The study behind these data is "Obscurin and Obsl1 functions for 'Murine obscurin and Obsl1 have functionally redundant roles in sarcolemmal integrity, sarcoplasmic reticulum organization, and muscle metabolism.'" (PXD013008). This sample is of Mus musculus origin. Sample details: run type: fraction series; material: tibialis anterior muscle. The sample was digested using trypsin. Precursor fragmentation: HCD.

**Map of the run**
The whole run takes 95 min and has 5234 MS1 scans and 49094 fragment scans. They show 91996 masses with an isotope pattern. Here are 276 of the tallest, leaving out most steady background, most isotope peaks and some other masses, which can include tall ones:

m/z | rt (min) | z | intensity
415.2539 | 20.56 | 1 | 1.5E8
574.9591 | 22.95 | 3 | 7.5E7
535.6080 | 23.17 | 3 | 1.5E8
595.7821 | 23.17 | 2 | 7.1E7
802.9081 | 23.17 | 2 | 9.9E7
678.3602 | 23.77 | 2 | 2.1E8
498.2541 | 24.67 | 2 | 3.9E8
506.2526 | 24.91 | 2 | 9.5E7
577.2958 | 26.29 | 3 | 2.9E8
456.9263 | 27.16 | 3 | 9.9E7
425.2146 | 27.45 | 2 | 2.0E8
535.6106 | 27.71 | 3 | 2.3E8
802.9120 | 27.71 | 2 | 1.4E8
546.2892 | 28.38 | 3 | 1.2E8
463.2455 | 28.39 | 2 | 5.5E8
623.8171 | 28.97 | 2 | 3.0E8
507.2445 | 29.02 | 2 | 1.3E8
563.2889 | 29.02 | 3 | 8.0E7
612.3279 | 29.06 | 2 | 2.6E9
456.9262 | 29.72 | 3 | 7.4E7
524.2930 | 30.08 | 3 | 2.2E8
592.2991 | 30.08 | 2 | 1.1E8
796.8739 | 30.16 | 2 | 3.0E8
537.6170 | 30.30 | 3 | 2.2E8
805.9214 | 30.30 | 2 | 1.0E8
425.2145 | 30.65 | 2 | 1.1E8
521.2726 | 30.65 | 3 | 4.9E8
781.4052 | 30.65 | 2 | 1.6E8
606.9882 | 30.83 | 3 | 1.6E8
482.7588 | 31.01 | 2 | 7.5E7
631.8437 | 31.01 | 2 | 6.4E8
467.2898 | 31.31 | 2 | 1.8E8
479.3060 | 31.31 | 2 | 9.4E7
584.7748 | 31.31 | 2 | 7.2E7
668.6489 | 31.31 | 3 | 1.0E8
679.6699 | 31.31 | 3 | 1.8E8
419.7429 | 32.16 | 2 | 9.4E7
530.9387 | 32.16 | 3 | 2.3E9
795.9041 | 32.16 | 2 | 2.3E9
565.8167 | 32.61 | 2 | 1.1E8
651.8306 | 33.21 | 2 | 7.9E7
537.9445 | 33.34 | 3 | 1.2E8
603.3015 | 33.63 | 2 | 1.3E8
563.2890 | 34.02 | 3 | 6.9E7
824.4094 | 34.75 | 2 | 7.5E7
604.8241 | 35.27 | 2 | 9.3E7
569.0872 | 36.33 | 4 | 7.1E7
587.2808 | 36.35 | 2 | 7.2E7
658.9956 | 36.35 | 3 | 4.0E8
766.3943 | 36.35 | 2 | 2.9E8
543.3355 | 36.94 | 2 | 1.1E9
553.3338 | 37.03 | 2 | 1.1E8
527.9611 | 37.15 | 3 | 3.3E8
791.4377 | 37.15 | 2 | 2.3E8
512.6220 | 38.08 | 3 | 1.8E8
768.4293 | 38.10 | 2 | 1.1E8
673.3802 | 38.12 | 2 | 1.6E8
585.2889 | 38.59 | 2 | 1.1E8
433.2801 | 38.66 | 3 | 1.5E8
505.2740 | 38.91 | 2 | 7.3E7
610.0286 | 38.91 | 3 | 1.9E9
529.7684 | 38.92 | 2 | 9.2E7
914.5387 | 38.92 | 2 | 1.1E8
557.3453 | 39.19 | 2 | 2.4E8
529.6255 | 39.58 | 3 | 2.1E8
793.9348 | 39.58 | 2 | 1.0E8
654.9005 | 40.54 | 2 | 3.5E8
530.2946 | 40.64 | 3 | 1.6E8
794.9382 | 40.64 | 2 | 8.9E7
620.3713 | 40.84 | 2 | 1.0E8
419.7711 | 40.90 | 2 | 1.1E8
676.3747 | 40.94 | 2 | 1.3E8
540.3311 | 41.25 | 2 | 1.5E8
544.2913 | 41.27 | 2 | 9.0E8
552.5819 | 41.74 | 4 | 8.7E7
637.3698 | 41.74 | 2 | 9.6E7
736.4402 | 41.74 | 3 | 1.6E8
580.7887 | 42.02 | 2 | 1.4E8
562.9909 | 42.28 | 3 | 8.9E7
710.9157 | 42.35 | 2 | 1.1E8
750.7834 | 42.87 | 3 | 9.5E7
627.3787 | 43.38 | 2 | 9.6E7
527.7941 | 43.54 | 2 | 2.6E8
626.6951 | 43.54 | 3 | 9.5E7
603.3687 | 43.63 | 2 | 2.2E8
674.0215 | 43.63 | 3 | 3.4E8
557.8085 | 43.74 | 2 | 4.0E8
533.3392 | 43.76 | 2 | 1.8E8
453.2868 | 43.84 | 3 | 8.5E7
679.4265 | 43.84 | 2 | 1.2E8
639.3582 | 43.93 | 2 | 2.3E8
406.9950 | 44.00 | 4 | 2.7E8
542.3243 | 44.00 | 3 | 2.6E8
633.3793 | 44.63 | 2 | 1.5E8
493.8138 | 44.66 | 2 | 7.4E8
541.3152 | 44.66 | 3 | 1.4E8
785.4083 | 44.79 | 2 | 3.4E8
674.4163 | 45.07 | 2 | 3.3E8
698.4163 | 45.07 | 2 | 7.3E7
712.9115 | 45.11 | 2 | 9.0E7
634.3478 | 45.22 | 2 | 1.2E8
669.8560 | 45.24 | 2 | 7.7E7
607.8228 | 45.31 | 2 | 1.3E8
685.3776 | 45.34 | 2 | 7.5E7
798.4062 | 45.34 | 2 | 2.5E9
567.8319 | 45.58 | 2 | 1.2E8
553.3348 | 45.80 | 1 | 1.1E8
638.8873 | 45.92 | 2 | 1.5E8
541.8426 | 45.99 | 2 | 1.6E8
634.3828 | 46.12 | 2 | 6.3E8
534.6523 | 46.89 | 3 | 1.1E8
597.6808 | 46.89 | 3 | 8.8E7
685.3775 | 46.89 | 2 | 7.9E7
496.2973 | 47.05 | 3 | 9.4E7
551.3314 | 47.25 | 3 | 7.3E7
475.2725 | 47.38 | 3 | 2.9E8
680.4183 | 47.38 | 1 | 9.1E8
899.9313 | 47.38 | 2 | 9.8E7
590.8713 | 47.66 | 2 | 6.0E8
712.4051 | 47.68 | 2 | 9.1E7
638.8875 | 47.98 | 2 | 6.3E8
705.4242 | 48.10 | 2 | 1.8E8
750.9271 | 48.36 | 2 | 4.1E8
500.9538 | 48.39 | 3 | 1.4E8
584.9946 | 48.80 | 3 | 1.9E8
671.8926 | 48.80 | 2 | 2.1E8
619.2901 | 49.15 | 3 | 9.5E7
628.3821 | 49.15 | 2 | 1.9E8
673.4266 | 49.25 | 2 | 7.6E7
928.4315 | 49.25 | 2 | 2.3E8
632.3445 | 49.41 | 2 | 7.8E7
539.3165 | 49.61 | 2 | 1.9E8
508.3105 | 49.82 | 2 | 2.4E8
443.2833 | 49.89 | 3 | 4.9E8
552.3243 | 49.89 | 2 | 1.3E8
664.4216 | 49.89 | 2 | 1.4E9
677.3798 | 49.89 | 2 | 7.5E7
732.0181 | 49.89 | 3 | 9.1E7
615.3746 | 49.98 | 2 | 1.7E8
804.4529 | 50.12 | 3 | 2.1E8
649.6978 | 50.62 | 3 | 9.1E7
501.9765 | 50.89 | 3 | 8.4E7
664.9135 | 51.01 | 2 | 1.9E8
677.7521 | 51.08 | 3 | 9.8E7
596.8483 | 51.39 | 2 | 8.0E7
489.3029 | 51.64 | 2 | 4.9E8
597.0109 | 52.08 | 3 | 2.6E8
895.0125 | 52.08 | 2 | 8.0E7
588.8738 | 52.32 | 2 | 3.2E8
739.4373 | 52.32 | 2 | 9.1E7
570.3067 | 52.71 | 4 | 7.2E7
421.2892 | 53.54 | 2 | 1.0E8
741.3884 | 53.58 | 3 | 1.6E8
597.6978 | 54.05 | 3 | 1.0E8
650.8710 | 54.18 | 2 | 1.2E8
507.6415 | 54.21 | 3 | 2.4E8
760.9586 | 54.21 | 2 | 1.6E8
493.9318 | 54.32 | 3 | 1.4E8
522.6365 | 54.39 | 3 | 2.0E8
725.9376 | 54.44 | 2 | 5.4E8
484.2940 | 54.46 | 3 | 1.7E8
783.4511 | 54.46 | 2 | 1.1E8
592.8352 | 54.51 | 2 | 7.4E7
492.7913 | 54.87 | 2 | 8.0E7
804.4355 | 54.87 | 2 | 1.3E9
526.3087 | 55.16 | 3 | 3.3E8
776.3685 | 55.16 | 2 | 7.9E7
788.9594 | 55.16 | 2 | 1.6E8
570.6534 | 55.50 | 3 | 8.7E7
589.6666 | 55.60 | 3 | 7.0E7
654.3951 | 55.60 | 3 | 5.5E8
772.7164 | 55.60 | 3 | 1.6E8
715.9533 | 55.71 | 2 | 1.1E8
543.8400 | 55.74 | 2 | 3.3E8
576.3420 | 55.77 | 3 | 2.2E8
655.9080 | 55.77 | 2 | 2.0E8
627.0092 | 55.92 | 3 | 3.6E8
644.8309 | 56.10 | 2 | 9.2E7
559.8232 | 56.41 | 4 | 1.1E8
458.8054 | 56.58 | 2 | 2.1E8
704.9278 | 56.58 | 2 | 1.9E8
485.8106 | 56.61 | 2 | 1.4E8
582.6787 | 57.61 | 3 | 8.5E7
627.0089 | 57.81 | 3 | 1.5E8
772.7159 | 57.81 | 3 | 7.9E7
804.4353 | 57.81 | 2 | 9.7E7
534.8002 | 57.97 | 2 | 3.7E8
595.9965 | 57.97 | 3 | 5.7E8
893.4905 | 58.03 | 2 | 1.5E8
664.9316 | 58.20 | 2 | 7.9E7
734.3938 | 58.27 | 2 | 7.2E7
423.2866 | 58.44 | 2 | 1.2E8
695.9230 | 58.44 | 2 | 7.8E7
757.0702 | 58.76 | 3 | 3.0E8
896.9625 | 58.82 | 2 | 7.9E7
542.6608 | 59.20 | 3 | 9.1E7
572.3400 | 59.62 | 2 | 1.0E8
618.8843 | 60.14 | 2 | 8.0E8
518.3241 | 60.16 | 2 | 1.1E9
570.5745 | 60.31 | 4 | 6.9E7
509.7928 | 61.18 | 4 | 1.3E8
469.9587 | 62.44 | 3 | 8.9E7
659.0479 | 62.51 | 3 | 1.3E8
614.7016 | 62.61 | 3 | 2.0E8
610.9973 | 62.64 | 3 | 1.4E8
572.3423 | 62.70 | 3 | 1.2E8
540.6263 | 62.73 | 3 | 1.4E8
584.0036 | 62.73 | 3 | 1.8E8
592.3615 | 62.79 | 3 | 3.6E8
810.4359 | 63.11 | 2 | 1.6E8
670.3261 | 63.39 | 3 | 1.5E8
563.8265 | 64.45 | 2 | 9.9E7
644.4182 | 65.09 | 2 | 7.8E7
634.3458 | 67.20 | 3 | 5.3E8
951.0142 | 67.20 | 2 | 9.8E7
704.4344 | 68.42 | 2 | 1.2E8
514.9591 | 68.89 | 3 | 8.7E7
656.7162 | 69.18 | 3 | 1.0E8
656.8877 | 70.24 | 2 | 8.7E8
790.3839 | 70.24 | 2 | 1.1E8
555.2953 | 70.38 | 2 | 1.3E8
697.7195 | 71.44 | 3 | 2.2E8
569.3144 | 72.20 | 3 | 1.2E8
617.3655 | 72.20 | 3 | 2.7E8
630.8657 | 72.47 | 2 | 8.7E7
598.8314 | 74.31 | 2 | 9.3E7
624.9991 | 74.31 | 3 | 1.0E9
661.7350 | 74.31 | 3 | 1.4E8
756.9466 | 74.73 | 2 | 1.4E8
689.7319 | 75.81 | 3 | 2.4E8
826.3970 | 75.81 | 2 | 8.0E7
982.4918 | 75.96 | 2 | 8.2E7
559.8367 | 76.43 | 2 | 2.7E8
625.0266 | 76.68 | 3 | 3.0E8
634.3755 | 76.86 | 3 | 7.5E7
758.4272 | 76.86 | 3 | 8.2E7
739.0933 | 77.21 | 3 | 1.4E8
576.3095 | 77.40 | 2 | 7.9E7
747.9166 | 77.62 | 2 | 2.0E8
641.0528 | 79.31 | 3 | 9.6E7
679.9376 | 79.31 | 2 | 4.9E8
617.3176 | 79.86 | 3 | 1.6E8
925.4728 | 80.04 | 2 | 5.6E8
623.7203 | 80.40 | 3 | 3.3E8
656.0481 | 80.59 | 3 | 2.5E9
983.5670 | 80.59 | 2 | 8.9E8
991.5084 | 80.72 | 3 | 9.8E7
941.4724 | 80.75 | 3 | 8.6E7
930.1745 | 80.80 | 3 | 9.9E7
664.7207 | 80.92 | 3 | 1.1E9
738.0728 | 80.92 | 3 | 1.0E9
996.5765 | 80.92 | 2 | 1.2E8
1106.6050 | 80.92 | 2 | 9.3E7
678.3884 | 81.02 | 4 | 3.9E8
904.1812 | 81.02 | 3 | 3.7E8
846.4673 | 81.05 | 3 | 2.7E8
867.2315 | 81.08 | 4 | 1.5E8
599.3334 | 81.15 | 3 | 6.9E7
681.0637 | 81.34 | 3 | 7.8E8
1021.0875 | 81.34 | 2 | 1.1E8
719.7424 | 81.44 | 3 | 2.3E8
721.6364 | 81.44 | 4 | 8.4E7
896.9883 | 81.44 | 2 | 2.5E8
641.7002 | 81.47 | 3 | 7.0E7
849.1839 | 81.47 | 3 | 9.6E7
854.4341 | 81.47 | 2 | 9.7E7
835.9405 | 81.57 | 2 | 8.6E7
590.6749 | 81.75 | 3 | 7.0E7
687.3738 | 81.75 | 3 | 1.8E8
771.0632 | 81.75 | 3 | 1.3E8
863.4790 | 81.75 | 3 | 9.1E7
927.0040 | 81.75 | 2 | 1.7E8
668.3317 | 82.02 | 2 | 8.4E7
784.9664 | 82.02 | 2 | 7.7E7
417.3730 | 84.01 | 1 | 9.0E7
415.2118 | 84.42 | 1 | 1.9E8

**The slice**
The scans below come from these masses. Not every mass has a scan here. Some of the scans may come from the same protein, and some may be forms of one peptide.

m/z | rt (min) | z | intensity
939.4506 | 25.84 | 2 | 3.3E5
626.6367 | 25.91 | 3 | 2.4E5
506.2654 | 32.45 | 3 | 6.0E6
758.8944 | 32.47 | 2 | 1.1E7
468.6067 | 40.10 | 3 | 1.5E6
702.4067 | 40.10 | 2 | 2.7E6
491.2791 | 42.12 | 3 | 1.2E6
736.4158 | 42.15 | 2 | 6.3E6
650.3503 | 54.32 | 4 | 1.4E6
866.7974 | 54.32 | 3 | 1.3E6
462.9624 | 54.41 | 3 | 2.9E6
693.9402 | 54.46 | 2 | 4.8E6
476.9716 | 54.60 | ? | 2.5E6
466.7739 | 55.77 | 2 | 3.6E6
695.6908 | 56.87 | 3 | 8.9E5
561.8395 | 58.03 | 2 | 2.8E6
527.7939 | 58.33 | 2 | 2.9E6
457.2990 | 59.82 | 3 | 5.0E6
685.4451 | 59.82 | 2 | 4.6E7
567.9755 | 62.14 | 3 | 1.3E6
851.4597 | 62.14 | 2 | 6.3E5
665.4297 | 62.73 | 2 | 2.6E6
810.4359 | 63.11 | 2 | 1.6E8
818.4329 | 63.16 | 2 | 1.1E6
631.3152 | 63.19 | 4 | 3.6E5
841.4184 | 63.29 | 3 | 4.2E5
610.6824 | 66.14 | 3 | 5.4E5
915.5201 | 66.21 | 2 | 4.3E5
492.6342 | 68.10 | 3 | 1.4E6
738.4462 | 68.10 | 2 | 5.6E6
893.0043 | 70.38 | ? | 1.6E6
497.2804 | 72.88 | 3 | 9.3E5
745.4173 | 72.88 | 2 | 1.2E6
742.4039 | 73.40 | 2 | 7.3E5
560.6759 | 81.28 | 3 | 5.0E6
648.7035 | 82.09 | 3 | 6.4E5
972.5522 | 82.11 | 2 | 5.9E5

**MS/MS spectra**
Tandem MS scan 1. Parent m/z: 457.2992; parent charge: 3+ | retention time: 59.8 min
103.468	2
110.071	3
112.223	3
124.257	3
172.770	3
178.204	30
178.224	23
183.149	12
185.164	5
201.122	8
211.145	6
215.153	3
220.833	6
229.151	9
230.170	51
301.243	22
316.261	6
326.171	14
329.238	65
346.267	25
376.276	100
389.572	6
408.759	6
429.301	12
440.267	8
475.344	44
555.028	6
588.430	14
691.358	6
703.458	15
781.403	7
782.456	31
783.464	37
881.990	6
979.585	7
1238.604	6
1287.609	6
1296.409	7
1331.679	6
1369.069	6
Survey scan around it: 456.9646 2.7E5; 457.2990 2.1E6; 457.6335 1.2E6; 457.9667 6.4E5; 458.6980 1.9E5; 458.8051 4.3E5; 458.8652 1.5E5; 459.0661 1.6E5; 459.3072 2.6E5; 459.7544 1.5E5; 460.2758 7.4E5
Interpretation: [+229.1629]-VQPLDLVK[+229.1629] (confident)
Fragment ions: 183.149 (internal-PL-CO), 211.145 (internal-PL), 230.170 (cleaved tag), 301.243 (a1), 326.171 (internal-PLD), 329.238 (b1), 376.276 (y1), 429.301 (a2), 440.267 (b2-NH3), 475.344 (y2), 588.430 (y3), 703.458 (y4), 782.456 (b5)

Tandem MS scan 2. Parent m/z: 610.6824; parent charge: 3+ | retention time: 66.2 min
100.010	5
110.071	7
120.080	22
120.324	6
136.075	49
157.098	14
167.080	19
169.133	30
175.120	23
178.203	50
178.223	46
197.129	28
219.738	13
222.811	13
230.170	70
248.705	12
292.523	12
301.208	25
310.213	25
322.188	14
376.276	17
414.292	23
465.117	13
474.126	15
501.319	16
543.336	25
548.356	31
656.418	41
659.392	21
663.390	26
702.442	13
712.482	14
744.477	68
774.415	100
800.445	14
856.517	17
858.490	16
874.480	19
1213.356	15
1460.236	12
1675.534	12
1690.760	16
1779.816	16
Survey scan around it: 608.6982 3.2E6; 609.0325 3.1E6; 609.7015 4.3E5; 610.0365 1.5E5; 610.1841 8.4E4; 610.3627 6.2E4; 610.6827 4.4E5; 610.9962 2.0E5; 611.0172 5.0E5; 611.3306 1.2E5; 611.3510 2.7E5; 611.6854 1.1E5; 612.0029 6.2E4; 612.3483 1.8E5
Interpretation: [+229.1629]-ALSTGDPSQPVLLFR (confident)
Fragment ions: 120.080 (Imm-F), 175.120 (y1), 230.170 (cleaved tag), 301.208 (b1), 310.213 (internal-PVL), 322.188 (y2), 414.292 (b2), 501.319 (b3), 548.356 (y4), 659.392 (b5), 744.477 (y6), 774.415 (b6)

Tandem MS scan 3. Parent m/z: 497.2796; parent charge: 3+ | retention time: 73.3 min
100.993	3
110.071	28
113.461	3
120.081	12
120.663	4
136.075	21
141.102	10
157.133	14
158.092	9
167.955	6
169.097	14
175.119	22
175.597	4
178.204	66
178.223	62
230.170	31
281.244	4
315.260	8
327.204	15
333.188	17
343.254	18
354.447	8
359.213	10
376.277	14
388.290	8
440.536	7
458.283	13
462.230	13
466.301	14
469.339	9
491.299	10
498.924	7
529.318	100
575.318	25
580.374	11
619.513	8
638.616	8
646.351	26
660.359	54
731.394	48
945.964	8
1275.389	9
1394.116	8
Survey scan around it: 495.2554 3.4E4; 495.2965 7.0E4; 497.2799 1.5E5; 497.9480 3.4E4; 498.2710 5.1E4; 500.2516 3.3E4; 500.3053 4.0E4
Interpretation: [+229.1629]-LADMALALESAR (confident)
Fragment ions: 158.092 (y1-NH3), 175.119 (y1), 230.170 (cleaved tag), 315.260 (a1), 333.188 (y3), 343.254 (b1), 462.230 (y4), 529.318 (b3), 575.318 (y5), 646.351 (y6), 660.359 (b4), 731.394 (b5)

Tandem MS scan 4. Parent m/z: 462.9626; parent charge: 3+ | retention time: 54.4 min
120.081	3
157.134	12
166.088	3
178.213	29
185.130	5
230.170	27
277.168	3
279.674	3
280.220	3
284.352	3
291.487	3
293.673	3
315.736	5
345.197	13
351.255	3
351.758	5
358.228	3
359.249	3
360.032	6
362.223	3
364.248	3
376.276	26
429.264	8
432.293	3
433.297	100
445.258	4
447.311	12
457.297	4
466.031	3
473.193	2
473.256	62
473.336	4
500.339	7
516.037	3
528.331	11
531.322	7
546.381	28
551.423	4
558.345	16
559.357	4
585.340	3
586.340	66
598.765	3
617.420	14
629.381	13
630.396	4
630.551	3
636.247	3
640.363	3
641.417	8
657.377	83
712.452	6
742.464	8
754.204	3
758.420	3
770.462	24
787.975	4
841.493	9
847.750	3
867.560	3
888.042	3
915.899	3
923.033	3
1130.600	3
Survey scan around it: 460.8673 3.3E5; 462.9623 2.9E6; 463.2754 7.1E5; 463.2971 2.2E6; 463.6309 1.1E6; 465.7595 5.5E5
Interpretation: [+229.1629]-DQLALAIGK[+229.1629] (confident)
Fragment ions: 157.134 (internal-LA-CO), 185.130 (internal-LA), 230.170 (cleaved tag), 345.197 (b1), 359.249 (y1-NH3), 376.276 (y1), 433.297 (y2), 445.258 (a2), 473.256 (b2), 546.381 (y3), 558.345 (a3), 586.340 (b3), 617.420 (y4), 629.381 (a4), 657.377 (b4), 742.464 (a5), 770.462 (b5), 841.493 (b6)

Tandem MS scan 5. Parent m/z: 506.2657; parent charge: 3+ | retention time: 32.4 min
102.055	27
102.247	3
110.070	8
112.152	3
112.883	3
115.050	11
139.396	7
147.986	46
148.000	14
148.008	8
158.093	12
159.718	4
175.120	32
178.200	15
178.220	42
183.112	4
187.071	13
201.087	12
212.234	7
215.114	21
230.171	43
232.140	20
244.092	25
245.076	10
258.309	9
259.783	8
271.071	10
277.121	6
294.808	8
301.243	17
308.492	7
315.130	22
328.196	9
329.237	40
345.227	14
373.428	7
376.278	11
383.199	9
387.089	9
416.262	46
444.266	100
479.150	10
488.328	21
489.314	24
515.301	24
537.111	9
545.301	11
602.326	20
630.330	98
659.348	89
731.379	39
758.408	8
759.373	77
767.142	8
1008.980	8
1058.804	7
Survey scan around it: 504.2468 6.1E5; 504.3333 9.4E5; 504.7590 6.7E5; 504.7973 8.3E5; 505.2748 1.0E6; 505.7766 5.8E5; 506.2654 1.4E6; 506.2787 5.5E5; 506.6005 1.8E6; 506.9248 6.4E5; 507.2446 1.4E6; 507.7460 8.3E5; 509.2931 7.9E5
Interpretation: [+229.1629]-VN[+0.9840]ADEVGGEALGR (confident)
Fragment ions: 102.055 (Imm-E), 115.050 (internal-GG), 158.093 (y1-NH3), 175.120 (y1), 187.071 (internal-N[+0.9840]A), 201.087 (internal-EA), 215.114 (y2-NH3), 230.171 (cleaved tag), 232.140 (y2), 244.092 (internal-GGE), 245.076 (internal-DE), 301.243 (a1), 315.130 (internal-GGEA), 328.196 (y3-NH3), 329.237 (b1), 345.227 (y3), 416.262 (y4), 444.266 (b2), 515.301 (b3), 545.301 (y5), 602.326 (y6), 630.330 (b4), 659.348 (y7), 731.379 (a5), 758.408 (y8), 759.373 (b5)

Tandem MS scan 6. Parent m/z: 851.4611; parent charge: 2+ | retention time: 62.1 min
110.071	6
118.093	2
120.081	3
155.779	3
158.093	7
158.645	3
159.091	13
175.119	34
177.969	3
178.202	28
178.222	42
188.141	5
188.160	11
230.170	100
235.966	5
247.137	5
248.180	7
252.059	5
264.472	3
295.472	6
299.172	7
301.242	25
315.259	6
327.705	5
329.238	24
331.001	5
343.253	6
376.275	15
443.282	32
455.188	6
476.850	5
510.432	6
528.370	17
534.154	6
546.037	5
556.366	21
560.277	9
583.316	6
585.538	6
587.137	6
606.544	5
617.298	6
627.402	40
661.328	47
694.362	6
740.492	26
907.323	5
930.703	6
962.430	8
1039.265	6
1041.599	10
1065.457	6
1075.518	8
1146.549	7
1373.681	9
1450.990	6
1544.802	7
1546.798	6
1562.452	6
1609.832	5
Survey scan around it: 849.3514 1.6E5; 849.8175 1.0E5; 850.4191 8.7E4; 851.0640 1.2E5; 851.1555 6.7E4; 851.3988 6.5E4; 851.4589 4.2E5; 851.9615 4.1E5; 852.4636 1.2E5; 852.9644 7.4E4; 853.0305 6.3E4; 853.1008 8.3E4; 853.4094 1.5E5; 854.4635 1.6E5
Interpretation: [+229.1629]-VNLAIWDTAGQER (confident)
Fragment ions: 158.093 (y1-NH3), 159.091 (Imm-W), 175.119 (y1), 230.170 (cleaved tag), 299.172 (internal-NLA), 301.242 (a1), 329.238 (b1), 443.282 (b2), 528.370 (a3), 556.366 (b3), 560.277 (y5), 627.402 (b4), 661.328 (y6), 740.492 (b5), 962.430 (y8), 1041.599 (b7), 1075.518 (y9), 1146.549 (y10), 1373.681 (y12)

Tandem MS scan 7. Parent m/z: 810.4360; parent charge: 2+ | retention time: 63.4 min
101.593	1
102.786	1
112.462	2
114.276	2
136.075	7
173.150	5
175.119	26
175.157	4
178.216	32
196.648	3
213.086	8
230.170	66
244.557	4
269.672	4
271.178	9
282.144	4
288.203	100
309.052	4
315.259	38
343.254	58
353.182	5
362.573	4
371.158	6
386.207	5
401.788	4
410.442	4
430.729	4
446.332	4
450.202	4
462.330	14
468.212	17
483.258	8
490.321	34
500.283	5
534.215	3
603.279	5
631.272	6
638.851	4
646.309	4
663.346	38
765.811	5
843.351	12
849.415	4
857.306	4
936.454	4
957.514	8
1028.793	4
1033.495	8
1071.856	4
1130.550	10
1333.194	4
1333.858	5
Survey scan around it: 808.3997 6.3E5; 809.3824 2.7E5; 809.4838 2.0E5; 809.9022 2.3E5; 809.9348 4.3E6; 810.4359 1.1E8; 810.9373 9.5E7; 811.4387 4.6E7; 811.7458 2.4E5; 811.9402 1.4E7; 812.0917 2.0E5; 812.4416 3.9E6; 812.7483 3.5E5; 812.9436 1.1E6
Interpretation: [+229.1629]-LFPPSADYPDLR (confident)
Fragment ions: 136.075 (Imm-Y), 175.119 (y1), 213.086 (internal-PD), 230.170 (cleaved tag), 271.178 (y2-NH3), 282.144 (internal-PPS), 288.203 (y2), 315.259 (a1), 343.254 (b1), 353.182 (internal-PPSA), 371.158 (internal-PSAD), 386.207 (y3-NH3), 462.330 (a2), 468.212 (internal-PPSAD), 483.258 (y4-NH3), 490.321 (b2), 500.283 (y4), 631.272 (internal-PPSADY), 663.346 (y5), 849.415 (y7), 1033.495 (y9), 1130.550 (y10)

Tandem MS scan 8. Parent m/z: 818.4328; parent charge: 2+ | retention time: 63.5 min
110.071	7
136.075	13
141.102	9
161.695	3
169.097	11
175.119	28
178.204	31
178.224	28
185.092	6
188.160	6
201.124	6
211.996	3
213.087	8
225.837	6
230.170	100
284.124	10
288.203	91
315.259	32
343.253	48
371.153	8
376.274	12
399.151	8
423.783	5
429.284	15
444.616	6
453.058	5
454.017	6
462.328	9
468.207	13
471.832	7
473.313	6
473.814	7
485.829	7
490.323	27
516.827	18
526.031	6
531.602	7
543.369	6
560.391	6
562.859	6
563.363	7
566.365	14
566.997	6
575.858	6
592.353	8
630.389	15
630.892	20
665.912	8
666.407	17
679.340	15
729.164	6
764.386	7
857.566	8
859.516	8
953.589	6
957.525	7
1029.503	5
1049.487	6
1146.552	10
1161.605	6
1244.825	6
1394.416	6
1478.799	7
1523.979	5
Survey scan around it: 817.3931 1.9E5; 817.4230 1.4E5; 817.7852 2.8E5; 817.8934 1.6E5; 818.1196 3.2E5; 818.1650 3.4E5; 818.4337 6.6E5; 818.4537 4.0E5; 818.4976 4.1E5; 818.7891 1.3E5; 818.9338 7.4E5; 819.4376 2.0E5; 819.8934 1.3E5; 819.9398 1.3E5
Against scan 7, this peptide measures about 15.99 Da heavier. The peaks in common include that scan's b1, b2, y1 and y2. Shifted by that mass: scan 7's y5 to 679.340, y9 to 1049.487, y10 to 1146.552.
Interpretation: [+229.1629]-LFPPSADYP[+15.9949]DLR (leaning)
Fragment ions: 136.075 (Imm-Y), 175.119 (y1), 230.170 (cleaved tag), 288.203 (y2), 315.259 (a1), 343.253 (b1), 462.328 (a2), 468.207 (y8-NH3²⁺), 490.323 (b2), 679.340 (y5), 957.525 (b7), 1049.487 (y9), 1146.552 (y10)

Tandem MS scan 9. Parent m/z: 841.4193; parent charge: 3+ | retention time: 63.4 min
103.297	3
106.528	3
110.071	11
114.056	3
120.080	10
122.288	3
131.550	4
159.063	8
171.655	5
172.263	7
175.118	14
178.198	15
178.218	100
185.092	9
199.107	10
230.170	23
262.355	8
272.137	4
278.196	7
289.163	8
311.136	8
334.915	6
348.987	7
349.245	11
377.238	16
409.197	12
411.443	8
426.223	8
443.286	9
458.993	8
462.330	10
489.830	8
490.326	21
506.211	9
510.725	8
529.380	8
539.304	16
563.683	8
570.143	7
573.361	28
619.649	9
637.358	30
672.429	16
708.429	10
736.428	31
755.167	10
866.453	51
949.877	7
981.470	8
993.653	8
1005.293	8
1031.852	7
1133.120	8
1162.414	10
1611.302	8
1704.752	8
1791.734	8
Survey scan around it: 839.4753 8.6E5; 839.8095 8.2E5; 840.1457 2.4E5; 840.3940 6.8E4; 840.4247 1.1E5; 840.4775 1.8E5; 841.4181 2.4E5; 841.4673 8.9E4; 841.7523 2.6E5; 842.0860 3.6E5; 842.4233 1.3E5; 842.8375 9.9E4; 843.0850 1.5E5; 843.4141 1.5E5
Interpretation: [+229.1629]-FIM[+15.9949]VPSGNM[+15.9949]GVFDPTEIHNR (confident)
Fragment ions: 110.071 (Imm-H), 120.080 (Imm-F), 175.118 (y1), 230.170 (cleaved tag), 272.137 (y2-NH3), 289.163 (y2), 349.245 (a1), 377.238 (b1), 409.197 (y3-NH3), 426.223 (y3), 462.330 (a2), 490.326 (b2), 539.304 (y4), 573.361 (b3-CH4SO), 637.358 (b3), 672.429 (b4-CH4SO), 708.429 (a4), 736.428 (b4), 866.453 (y7), 981.470 (y8)

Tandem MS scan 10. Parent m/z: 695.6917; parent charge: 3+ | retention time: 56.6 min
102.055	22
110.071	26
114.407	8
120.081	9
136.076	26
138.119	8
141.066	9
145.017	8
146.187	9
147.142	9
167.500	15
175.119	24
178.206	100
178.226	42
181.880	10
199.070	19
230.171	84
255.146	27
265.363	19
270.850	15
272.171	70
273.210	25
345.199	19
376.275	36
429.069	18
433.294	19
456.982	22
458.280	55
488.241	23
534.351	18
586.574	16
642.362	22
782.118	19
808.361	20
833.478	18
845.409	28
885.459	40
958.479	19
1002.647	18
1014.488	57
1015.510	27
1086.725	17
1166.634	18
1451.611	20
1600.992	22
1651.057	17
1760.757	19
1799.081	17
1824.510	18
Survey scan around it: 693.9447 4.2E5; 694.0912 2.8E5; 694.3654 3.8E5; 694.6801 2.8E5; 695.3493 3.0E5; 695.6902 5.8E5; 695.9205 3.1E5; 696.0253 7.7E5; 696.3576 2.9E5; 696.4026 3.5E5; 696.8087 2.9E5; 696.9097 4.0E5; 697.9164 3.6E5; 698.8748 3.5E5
Interpretation: [+229.1629]-DLPSAGDEILEVESEPR (confident)
Fragment ions: 102.055 (Imm-E), 175.119 (y1), 230.171 (cleaved tag), 255.146 (y2-NH3), 272.171 (y2), 345.199 (b1), 458.280 (b2), 488.241 (y4), 642.362 (b4), 845.409 (y7), 885.459 (b7), 958.479 (y8), 1014.488 (b8)

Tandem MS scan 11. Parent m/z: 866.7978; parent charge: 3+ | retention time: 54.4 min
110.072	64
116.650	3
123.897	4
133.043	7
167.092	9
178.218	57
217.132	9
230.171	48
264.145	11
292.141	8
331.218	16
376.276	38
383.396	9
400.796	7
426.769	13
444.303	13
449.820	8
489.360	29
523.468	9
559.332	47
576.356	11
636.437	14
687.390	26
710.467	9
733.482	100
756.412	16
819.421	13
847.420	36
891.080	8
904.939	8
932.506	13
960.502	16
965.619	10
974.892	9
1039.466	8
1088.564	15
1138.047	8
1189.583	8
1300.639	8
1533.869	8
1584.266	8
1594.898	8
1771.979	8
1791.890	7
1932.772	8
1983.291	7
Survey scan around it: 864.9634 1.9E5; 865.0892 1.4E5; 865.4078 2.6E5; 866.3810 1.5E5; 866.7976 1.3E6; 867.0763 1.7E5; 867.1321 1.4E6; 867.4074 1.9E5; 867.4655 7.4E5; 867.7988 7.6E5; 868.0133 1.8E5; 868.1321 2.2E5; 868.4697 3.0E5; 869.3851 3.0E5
Interpretation: [+229.1629]-TLDQC[+57.0215]IQTGVDNPGHPFIK[+229.1629] (confident)
Fragment ions: 110.072 (Imm-H), 133.043 (Imm-C(cam)), 230.171 (cleaved tag), 292.141 (internal-PGH), 331.218 (b1), 376.276 (y1), 444.303 (b2), 489.360 (y2), 559.332 (b3), 636.437 (y3), 687.390 (b4), 733.482 (y4), 819.421 (a5), 847.420 (b5), 932.506 (a6), 960.502 (b6), 1088.564 (b7)

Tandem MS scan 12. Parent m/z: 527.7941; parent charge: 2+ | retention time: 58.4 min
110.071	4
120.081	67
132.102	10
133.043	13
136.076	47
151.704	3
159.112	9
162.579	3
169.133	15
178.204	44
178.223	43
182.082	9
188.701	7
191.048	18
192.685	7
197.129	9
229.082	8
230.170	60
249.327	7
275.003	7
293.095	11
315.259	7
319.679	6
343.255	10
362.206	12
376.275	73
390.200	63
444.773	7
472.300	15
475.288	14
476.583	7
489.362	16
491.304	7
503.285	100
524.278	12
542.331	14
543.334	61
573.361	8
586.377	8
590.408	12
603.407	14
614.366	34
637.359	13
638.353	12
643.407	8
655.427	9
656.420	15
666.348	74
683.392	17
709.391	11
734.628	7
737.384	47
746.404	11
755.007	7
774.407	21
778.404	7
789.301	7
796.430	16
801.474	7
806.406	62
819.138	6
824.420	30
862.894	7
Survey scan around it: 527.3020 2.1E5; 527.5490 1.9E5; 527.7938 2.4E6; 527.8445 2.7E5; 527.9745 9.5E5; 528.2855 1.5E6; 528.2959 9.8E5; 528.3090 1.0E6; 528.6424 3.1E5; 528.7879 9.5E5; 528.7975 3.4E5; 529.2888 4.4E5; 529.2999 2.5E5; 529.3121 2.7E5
Interpretation: [+229.1629]-C[+57.0215]LYASVL (confident)
Fragment ions: 132.102 (y1), 133.043 (Imm-C(cam)), 136.076 (Imm-Y), 230.170 (cleaved tag), 362.206 (a1), 390.200 (b1), 475.288 (a2), 503.285 (b2), 638.353 (a3), 666.348 (b3), 709.391 (a4), 737.384 (b4), 806.406 (b5-H2O), 824.420 (b5)

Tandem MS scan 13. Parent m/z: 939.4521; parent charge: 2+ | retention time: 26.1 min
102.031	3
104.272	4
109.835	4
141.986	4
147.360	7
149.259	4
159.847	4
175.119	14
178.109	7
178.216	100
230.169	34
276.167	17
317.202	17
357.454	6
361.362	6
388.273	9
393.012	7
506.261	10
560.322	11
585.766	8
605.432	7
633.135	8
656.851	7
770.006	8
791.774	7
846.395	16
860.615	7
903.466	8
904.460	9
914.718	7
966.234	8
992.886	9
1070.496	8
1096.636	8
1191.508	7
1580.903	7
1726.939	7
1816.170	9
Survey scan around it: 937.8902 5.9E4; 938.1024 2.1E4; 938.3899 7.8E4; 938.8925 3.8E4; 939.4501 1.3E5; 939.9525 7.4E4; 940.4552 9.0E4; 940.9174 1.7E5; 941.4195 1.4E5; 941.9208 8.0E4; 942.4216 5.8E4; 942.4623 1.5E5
Interpretation: [+229.1629]-SVGSLDDEPGGETETR (fairly confident)
Fragment ions: 175.119 (y1), 230.169 (cleaved tag), 276.167 (y2), 317.202 (b1), 388.273 (a2), 506.261 (y4), 560.322 (b4), 846.395 (y8), 903.466 (b7)

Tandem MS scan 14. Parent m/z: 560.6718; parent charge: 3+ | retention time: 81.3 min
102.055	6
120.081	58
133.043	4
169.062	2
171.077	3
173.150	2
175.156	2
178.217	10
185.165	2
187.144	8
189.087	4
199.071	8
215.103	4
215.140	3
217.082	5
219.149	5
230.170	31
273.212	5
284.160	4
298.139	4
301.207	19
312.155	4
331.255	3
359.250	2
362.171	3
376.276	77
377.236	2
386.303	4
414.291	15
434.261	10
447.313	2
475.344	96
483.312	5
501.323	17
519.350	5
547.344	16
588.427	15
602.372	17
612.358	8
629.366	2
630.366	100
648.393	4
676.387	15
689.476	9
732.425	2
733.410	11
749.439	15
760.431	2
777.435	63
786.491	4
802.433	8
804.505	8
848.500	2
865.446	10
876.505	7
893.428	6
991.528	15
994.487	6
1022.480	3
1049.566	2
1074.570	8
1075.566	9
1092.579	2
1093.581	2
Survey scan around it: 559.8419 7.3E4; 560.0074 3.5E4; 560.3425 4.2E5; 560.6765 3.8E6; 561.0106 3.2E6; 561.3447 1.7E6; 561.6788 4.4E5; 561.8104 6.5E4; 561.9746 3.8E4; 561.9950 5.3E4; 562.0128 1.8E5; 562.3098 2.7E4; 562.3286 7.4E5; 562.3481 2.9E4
Interpretation: [+229.1629]-ALSEFVDTLVK[+229.1629] (confident)
Fragment ions: 102.055 (Imm-E), 120.081 (Imm-F), 187.144 (internal-TL-CO), 189.087 (internal-SE-CO), 199.071 (internal-SE-H2O), 215.103 (internal-VD), 215.140 (internal-TL), 217.082 (internal-SE), 230.170 (cleaved tag), 273.212 (a1), 301.207 (b1), 359.250 (y1-NH3), 362.171 (internal-FVD), 376.276 (y1), 414.291 (b2), 475.344 (y2), 483.312 (b3-H2O), 501.323 (b3), 588.427 (y3), 602.372 (a4), 612.358 (b4-H2O), 630.366 (b4), 689.476 (y4), 749.439 (a5), 777.435 (b5), 786.491 (y5-H2O), 804.505 (y5), 876.505 (b6), 991.528 (b7), 1074.570 (b8-H2O), 1075.566 (b8-H2O iso1), 1092.579 (b8), 1093.581 (b8 iso1)

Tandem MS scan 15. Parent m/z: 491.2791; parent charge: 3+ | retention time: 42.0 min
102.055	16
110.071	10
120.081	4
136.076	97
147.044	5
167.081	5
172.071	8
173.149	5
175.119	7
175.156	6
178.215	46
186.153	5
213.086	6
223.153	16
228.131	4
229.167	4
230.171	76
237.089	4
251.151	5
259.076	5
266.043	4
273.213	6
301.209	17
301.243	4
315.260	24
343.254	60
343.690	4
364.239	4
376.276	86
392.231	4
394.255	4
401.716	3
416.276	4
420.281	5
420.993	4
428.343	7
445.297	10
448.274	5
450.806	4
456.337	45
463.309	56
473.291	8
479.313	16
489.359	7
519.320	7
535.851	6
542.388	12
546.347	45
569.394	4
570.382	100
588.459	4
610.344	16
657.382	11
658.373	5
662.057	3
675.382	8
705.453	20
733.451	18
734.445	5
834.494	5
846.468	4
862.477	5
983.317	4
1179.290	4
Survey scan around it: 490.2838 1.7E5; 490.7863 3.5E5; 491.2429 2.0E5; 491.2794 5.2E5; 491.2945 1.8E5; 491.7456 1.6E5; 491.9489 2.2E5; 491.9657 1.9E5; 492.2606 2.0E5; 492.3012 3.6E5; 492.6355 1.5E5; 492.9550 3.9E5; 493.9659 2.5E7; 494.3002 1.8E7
Interpretation: [+229.1629]-LINYEM[+15.9949]SK[+229.1629] (confident)
Fragment ions: 102.055 (Imm-E), 136.076 (Imm-Y), 223.153 (y2-H2O²⁺), 230.171 (cleaved tag), 315.260 (a1), 343.254 (b1), 376.276 (y1), 428.343 (a2), 445.297 (y2-H2O), 456.337 (b2), 463.309 (y2), 542.388 (a3), 546.347 (y3-CH4SO), 570.382 (b3), 610.344 (y3), 705.453 (a4), 733.451 (b4)

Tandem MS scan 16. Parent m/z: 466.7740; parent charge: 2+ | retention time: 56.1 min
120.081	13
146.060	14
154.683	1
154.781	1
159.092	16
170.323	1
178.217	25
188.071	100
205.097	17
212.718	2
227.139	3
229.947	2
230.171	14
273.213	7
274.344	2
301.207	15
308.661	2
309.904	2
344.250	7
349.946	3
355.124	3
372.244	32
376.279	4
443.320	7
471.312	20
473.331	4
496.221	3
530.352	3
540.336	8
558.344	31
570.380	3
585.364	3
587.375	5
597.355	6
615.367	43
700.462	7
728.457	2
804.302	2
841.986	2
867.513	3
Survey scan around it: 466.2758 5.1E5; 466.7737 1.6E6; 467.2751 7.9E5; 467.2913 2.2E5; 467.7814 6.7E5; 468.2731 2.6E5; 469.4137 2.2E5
Interpretation: [+229.1629]-AAVSGLW (confident)
Fragment ions: 159.092 (Imm-W), 205.097 (y1), 230.171 (cleaved tag), 273.213 (a1), 301.207 (b1), 344.250 (a2), 372.244 (b2), 443.320 (a3), 471.312 (b3), 530.352 (a4), 540.336 (b4-H2O), 558.344 (b4), 587.375 (a5), 597.355 (b5-H2O), 615.367 (b5)

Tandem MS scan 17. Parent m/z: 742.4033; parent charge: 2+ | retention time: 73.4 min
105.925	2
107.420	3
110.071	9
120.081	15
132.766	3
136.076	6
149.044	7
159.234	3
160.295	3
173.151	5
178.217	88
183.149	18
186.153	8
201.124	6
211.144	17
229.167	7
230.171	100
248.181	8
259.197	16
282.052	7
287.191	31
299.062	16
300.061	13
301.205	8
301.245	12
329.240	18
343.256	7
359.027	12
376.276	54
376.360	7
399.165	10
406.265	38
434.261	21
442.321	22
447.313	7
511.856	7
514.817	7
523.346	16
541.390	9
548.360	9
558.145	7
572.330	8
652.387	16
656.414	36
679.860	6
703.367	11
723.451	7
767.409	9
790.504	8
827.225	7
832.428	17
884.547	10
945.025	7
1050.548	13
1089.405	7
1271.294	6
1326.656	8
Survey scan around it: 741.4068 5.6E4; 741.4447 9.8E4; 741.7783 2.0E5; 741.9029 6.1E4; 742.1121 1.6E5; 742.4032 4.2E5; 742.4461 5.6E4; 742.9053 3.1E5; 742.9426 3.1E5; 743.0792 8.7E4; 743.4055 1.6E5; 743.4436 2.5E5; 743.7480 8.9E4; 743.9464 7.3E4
Interpretation: [+229.1629]-GFPWDEFK[+229.1629] (confident)
Fragment ions: 120.081 (Imm-F), 230.171 (cleaved tag), 259.197 (a1), 287.191 (b1), 376.276 (y1), 399.165 (internal-PWD), 406.265 (a2), 434.261 (b2), 523.346 (y2), 652.387 (y3), 767.409 (y4), 832.428 (b5), 1050.548 (y6)

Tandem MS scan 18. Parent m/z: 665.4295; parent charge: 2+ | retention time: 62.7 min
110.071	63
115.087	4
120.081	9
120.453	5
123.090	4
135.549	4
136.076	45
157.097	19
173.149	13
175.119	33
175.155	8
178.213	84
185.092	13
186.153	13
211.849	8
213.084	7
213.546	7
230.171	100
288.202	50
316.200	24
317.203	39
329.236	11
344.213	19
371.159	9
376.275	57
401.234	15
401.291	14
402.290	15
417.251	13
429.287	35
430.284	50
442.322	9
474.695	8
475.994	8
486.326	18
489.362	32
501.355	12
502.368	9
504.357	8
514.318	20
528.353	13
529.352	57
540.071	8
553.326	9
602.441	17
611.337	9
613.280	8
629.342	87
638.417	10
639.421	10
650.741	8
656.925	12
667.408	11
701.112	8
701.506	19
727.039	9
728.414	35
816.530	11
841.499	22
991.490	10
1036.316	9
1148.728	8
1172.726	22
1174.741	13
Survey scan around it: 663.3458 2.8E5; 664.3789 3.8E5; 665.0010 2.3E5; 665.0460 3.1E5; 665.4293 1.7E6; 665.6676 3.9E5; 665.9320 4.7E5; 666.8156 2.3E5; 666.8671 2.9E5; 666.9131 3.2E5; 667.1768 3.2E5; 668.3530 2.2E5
Interpretation: [+229.1629]-NGLDVLLK[+229.1629] (confident)
Fragment ions: 230.171 (cleaved tag), 344.213 (b1), 376.275 (y1), 401.234 (b2), 486.326 (a3), 489.362 (y2), 514.318 (b3), 602.441 (y3), 611.337 (b4-H2O), 629.342 (b4), 701.506 (y4), 728.414 (b5), 816.530 (y5), 841.499 (b6)

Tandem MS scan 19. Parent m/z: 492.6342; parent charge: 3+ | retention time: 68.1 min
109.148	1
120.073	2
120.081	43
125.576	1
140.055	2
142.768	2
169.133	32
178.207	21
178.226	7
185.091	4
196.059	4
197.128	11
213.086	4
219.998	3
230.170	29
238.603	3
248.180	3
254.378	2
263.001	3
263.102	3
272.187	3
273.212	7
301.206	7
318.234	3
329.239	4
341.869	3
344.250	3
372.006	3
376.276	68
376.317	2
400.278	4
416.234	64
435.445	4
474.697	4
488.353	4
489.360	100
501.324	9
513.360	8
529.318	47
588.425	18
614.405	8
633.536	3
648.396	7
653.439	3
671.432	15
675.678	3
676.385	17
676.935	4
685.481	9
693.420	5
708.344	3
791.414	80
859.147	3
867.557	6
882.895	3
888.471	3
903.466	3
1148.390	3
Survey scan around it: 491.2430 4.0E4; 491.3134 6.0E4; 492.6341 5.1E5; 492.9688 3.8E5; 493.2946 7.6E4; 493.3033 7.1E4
Interpretation: [+229.1629]-ADLFDPVIK[+229.1629] (confident)
Fragment ions: 120.081 (Imm-F), 169.133 (internal-PV-CO), 185.091 (internal-DP-CO), 197.128 (internal-PV), 213.086 (internal-DP), 230.170 (cleaved tag), 263.102 (internal-FD), 273.212 (a1), 301.206 (b1), 376.276 (y1), 416.234 (b2), 489.360 (y2), 501.324 (a3), 529.318 (b3), 588.425 (y3), 648.396 (a4), 676.385 (b4), 685.481 (y4), 791.414 (b5), 888.471 (b6)

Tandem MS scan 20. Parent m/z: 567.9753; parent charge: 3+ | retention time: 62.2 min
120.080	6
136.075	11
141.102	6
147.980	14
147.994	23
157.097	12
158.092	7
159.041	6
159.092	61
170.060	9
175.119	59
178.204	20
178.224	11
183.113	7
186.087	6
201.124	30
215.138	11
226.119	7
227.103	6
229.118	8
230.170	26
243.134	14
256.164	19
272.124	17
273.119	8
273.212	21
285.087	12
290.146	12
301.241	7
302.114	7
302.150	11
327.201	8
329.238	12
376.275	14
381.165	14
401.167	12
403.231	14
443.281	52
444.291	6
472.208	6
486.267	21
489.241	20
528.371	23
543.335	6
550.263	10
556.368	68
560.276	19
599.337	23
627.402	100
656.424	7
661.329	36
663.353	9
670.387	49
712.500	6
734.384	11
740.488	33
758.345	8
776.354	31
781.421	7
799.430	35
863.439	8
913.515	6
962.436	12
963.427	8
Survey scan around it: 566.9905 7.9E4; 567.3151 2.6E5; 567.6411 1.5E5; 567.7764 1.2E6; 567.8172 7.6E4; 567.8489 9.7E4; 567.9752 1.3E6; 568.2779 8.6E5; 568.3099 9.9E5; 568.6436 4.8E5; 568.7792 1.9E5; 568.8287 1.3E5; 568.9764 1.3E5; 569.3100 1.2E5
Same neutral mass as scan 6, at another charge and at about the same time. Shared peaks include that scan's b2, b3, b4, b5, y1, y5, y6 and y8.
Interpretation: [+229.1629]-VNLAIWDTAGQER (confident)
Fragment ions: 158.092 (y1-NH3), 159.092 (Imm-W), 175.119 (y1), 186.087 (internal-GQ), 230.170 (cleaved tag), 301.241 (a1), 302.114 (internal-WD), 329.238 (b1), 443.281 (b2), 472.208 (y4-NH3), 489.241 (y4), 528.371 (a3), 556.368 (b3), 560.276 (y5), 627.402 (b4), 661.329 (y6), 740.488 (b5), 758.345 (y7-H2O), 776.354 (y7), 962.436 (y8)

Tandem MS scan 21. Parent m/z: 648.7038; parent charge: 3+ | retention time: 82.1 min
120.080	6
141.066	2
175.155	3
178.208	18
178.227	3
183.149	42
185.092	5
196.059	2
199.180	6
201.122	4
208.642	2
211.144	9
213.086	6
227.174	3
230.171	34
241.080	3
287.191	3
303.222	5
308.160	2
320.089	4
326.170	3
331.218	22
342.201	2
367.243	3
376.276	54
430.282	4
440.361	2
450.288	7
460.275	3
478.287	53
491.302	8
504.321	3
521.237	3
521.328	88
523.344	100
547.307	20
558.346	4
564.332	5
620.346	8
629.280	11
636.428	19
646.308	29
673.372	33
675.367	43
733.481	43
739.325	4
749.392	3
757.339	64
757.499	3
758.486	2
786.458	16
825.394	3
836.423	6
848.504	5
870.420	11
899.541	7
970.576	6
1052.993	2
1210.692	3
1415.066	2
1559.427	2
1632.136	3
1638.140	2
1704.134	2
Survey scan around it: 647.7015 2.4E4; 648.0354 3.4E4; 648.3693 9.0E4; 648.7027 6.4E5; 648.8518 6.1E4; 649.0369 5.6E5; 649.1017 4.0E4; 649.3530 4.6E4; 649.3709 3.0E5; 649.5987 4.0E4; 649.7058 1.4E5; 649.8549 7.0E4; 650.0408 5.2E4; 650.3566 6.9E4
Interpretation: [+229.1629]-TFC[+47.9847]QLILDPIFK[+229.1629] (fairly confident)
Fragment ions: 120.080 (Imm-F), 183.149 (internal-PI-CO), 185.092 (internal-DP-CO), 199.180 (internal-LI-CO), 211.144 (internal-PI), 213.086 (internal-DP), 227.174 (internal-LI), 230.171 (cleaved tag), 303.222 (a1), 326.170 (internal-LDP), 331.218 (b1), 342.201 (internal-ILD), 367.243 (y4²⁺), 376.276 (y1), 450.288 (a2), 460.275 (b2-H2O), 478.287 (b2), 523.344 (y2), 629.280 (b3), 636.428 (y3), 733.481 (y4), 739.325 (b4-H2O), 757.339 (b4), 848.504 (y5), 870.420 (b5)

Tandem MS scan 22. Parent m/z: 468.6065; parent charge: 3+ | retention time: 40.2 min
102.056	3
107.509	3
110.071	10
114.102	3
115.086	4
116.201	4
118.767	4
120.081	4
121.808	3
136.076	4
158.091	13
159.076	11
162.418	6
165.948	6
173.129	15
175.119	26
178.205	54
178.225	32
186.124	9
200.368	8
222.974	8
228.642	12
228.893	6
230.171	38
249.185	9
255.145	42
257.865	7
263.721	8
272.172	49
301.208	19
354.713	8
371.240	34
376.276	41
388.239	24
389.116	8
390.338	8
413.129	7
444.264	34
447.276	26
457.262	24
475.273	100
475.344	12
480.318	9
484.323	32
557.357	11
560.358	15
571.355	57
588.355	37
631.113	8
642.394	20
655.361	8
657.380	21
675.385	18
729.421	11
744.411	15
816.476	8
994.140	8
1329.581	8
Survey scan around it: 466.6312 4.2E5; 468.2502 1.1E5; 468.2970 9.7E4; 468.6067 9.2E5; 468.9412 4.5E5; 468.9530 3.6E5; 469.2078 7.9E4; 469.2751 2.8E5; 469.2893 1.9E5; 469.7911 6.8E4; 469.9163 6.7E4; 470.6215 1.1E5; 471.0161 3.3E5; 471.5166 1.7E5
Interpretation: [+229.1629]-ASSLSSASLVPR (confident)
Fragment ions: 158.091 (y1-NH3), 159.076 (internal-SA), 175.119 (y1), 186.124 (y3²⁺), 230.171 (cleaved tag), 255.145 (y2-NH3), 272.172 (y2), 301.208 (b1), 371.240 (y3), 388.239 (b2), 447.276 (a3), 457.262 (b3-H2O), 475.273 (b3), 484.323 (y4), 560.358 (a4), 571.355 (y5), 588.355 (b4), 642.394 (y6), 657.380 (b5-H2O), 675.385 (b5), 729.421 (y7), 744.411 (b6-H2O)

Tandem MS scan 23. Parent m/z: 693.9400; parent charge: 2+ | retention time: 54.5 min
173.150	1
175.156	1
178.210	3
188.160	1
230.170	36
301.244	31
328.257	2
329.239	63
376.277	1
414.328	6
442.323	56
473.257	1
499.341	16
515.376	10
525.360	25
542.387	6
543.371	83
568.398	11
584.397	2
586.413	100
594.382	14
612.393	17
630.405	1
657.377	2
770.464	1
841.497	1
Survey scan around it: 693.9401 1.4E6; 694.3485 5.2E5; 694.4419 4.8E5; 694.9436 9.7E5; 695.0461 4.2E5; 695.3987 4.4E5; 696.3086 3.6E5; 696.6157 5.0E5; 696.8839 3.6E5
Same neutral mass as scan 4, in a different charge state and at about the same time. Shared peaks include that scan's b2, b4, b5, b6 and y1.
Interpretation: [+229.1629]-DQLALAIGK[+229.1629] (fairly confident)
Fragment ions: 230.170 (cleaved tag), 376.277 (y1), 473.257 (b2), 657.377 (b4), 770.464 (b5), 841.497 (b6)

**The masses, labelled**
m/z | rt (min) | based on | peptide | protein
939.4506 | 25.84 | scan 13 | [+229.1629]-SVGSLDDEPGGETETR | Tsfm
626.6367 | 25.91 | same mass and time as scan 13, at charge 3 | [+229.1629]-SVGSLDDEPGGETETR | Tsfm
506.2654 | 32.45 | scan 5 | [+229.1629]-VN[+0.9840]ADEVGGEALGR | Hbbt1
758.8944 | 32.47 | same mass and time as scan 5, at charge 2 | [+229.1629]-VN[+0.9840]ADEVGGEALGR | Hbbt1
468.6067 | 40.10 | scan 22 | [+229.1629]-ASSLSSASLVPR | Pdk4
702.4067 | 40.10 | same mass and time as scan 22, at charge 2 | [+229.1629]-ASSLSSASLVPR | Pdk4
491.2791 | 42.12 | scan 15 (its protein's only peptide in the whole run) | [+229.1629]-LINYEM[+15.9949]SK[+229.1629] | Mpc1 (rests on one peptide)
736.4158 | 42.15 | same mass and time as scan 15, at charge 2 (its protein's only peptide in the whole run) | [+229.1629]-LINYEM[+15.9949]SK[+229.1629] | Mpc1 (rests on one peptide)
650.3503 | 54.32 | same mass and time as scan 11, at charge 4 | [+229.1629]-TLDQC[+57.0215]IQTGVDNPGHPFIK[+229.1629] | Ckmt2 (or a close relative)
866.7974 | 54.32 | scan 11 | [+229.1629]-TLDQC[+57.0215]IQTGVDNPGHPFIK[+229.1629] | Ckmt2 (or a close relative)
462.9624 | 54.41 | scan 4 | [+229.1629]-DQLALAIGK[+229.1629] | Tsfm
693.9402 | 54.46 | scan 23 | [+229.1629]-DQLALAIGK[+229.1629] | Tsfm
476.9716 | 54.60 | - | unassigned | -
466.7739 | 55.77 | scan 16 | [+229.1629]-AAVSGLW | Hbbt1
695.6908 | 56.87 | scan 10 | [+229.1629]-DLPSAGDEILEVESEPR | Mtif2
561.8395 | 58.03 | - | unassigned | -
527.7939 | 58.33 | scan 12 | [+229.1629]-C[+57.0215]LYASVL | Eef2
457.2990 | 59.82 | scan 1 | [+229.1629]-VQPLDLVK[+229.1629] | Slc25a11
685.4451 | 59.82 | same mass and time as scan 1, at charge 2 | [+229.1629]-VQPLDLVK[+229.1629] | Slc25a11
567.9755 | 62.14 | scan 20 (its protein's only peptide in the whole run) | [+229.1629]-VNLAIWDTAGQER | Rab21 (rests on one peptide)
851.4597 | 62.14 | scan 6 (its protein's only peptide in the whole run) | [+229.1629]-VNLAIWDTAGQER | Rab21 (rests on one peptide)
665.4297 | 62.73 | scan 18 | [+229.1629]-NGLDVLLK[+229.1629] | Slc25a11
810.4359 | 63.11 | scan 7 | [+229.1629]-LFPPSADYPDLR | Ckmt2
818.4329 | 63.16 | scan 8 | [+229.1629]-LFPPSADYP[+15.9949]DLR (uncertain) | Ckmt2, if the peptide is right
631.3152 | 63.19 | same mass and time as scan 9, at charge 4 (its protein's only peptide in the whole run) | [+229.1629]-FIM[+15.9949]VPSGNM[+15.9949]GVFDPTEIHNR | Cnih4 (rests on one peptide)
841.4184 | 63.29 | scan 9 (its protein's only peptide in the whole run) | [+229.1629]-FIM[+15.9949]VPSGNM[+15.9949]GVFDPTEIHNR | Cnih4 (rests on one peptide)
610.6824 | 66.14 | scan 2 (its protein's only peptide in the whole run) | [+229.1629]-ALSTGDPSQPVLLFR | Itpa (rests on one peptide)
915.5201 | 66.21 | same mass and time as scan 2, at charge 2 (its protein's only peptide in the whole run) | [+229.1629]-ALSTGDPSQPVLLFR | Itpa (rests on one peptide)
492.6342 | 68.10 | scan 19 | [+229.1629]-ADLFDPVIK[+229.1629] | Ckmt2
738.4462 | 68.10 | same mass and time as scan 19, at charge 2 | [+229.1629]-ADLFDPVIK[+229.1629] | Ckmt2
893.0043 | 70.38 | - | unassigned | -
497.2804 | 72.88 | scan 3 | [+229.1629]-LADMALALESAR | Acads
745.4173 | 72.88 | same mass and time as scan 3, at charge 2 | [+229.1629]-LADMALALESAR | Acads
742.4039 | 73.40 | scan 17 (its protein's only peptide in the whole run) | [+229.1629]-GFPWDEFK[+229.1629] | Faf1 (rests on one peptide)
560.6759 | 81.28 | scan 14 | [+229.1629]-ALSEFVDTLVK[+229.1629] | Pdk4
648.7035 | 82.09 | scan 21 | [+229.1629]-TFC[+47.9847]QLILDPIFK[+229.1629] | Eef2
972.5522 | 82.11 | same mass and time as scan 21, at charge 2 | [+229.1629]-TFC[+47.9847]QLILDPIFK[+229.1629] | Eef2

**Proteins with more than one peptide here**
- Scans 1 and 18: 2 peptides of Mitochondrial 2-oxoglutarate/malate carrier protein (Slc25a11, Q9CR62). These scans cover residues 39-46 and 261-268 of its 314 residues.
- Scans 4, 13 and 23: 2 peptides of Elongation factor Ts, mitochondrial (Tsfm, Q9CZR8). These scans cover residues 183-191 and 266-281 of its 324 residues.
- Scans 5 and 16: 2 peptides of Beta-globin (Hbbt1, A8DUK2). These scans cover residues 10-16 and 19-31 of its 151 residues.
- Scans 7, 11 and 19: 3 peptides of Creatine kinase S-type, mitochondrial (Ckmt2, Q6P8J7). These scans cover residues 47-58, 86-104 and 120-128 of its 419 residues. 1 of the peptides could also come from a close relative. Scan 8 may belong here too.
- Scans 12 and 21: 2 peptides of Elongation factor 2 (Eef2, P58252). These scans cover residues 288-299 and 728-734 of its 858 residues.
- Scans 14 and 22: 2 peptides of [Pyruvate dehydrogenase (acetyl-transferring)] kinase isozyme 4, mitochondrial (Pdk4, O70571). These scans cover residues 11-22 and 112-122 of its 412 residues.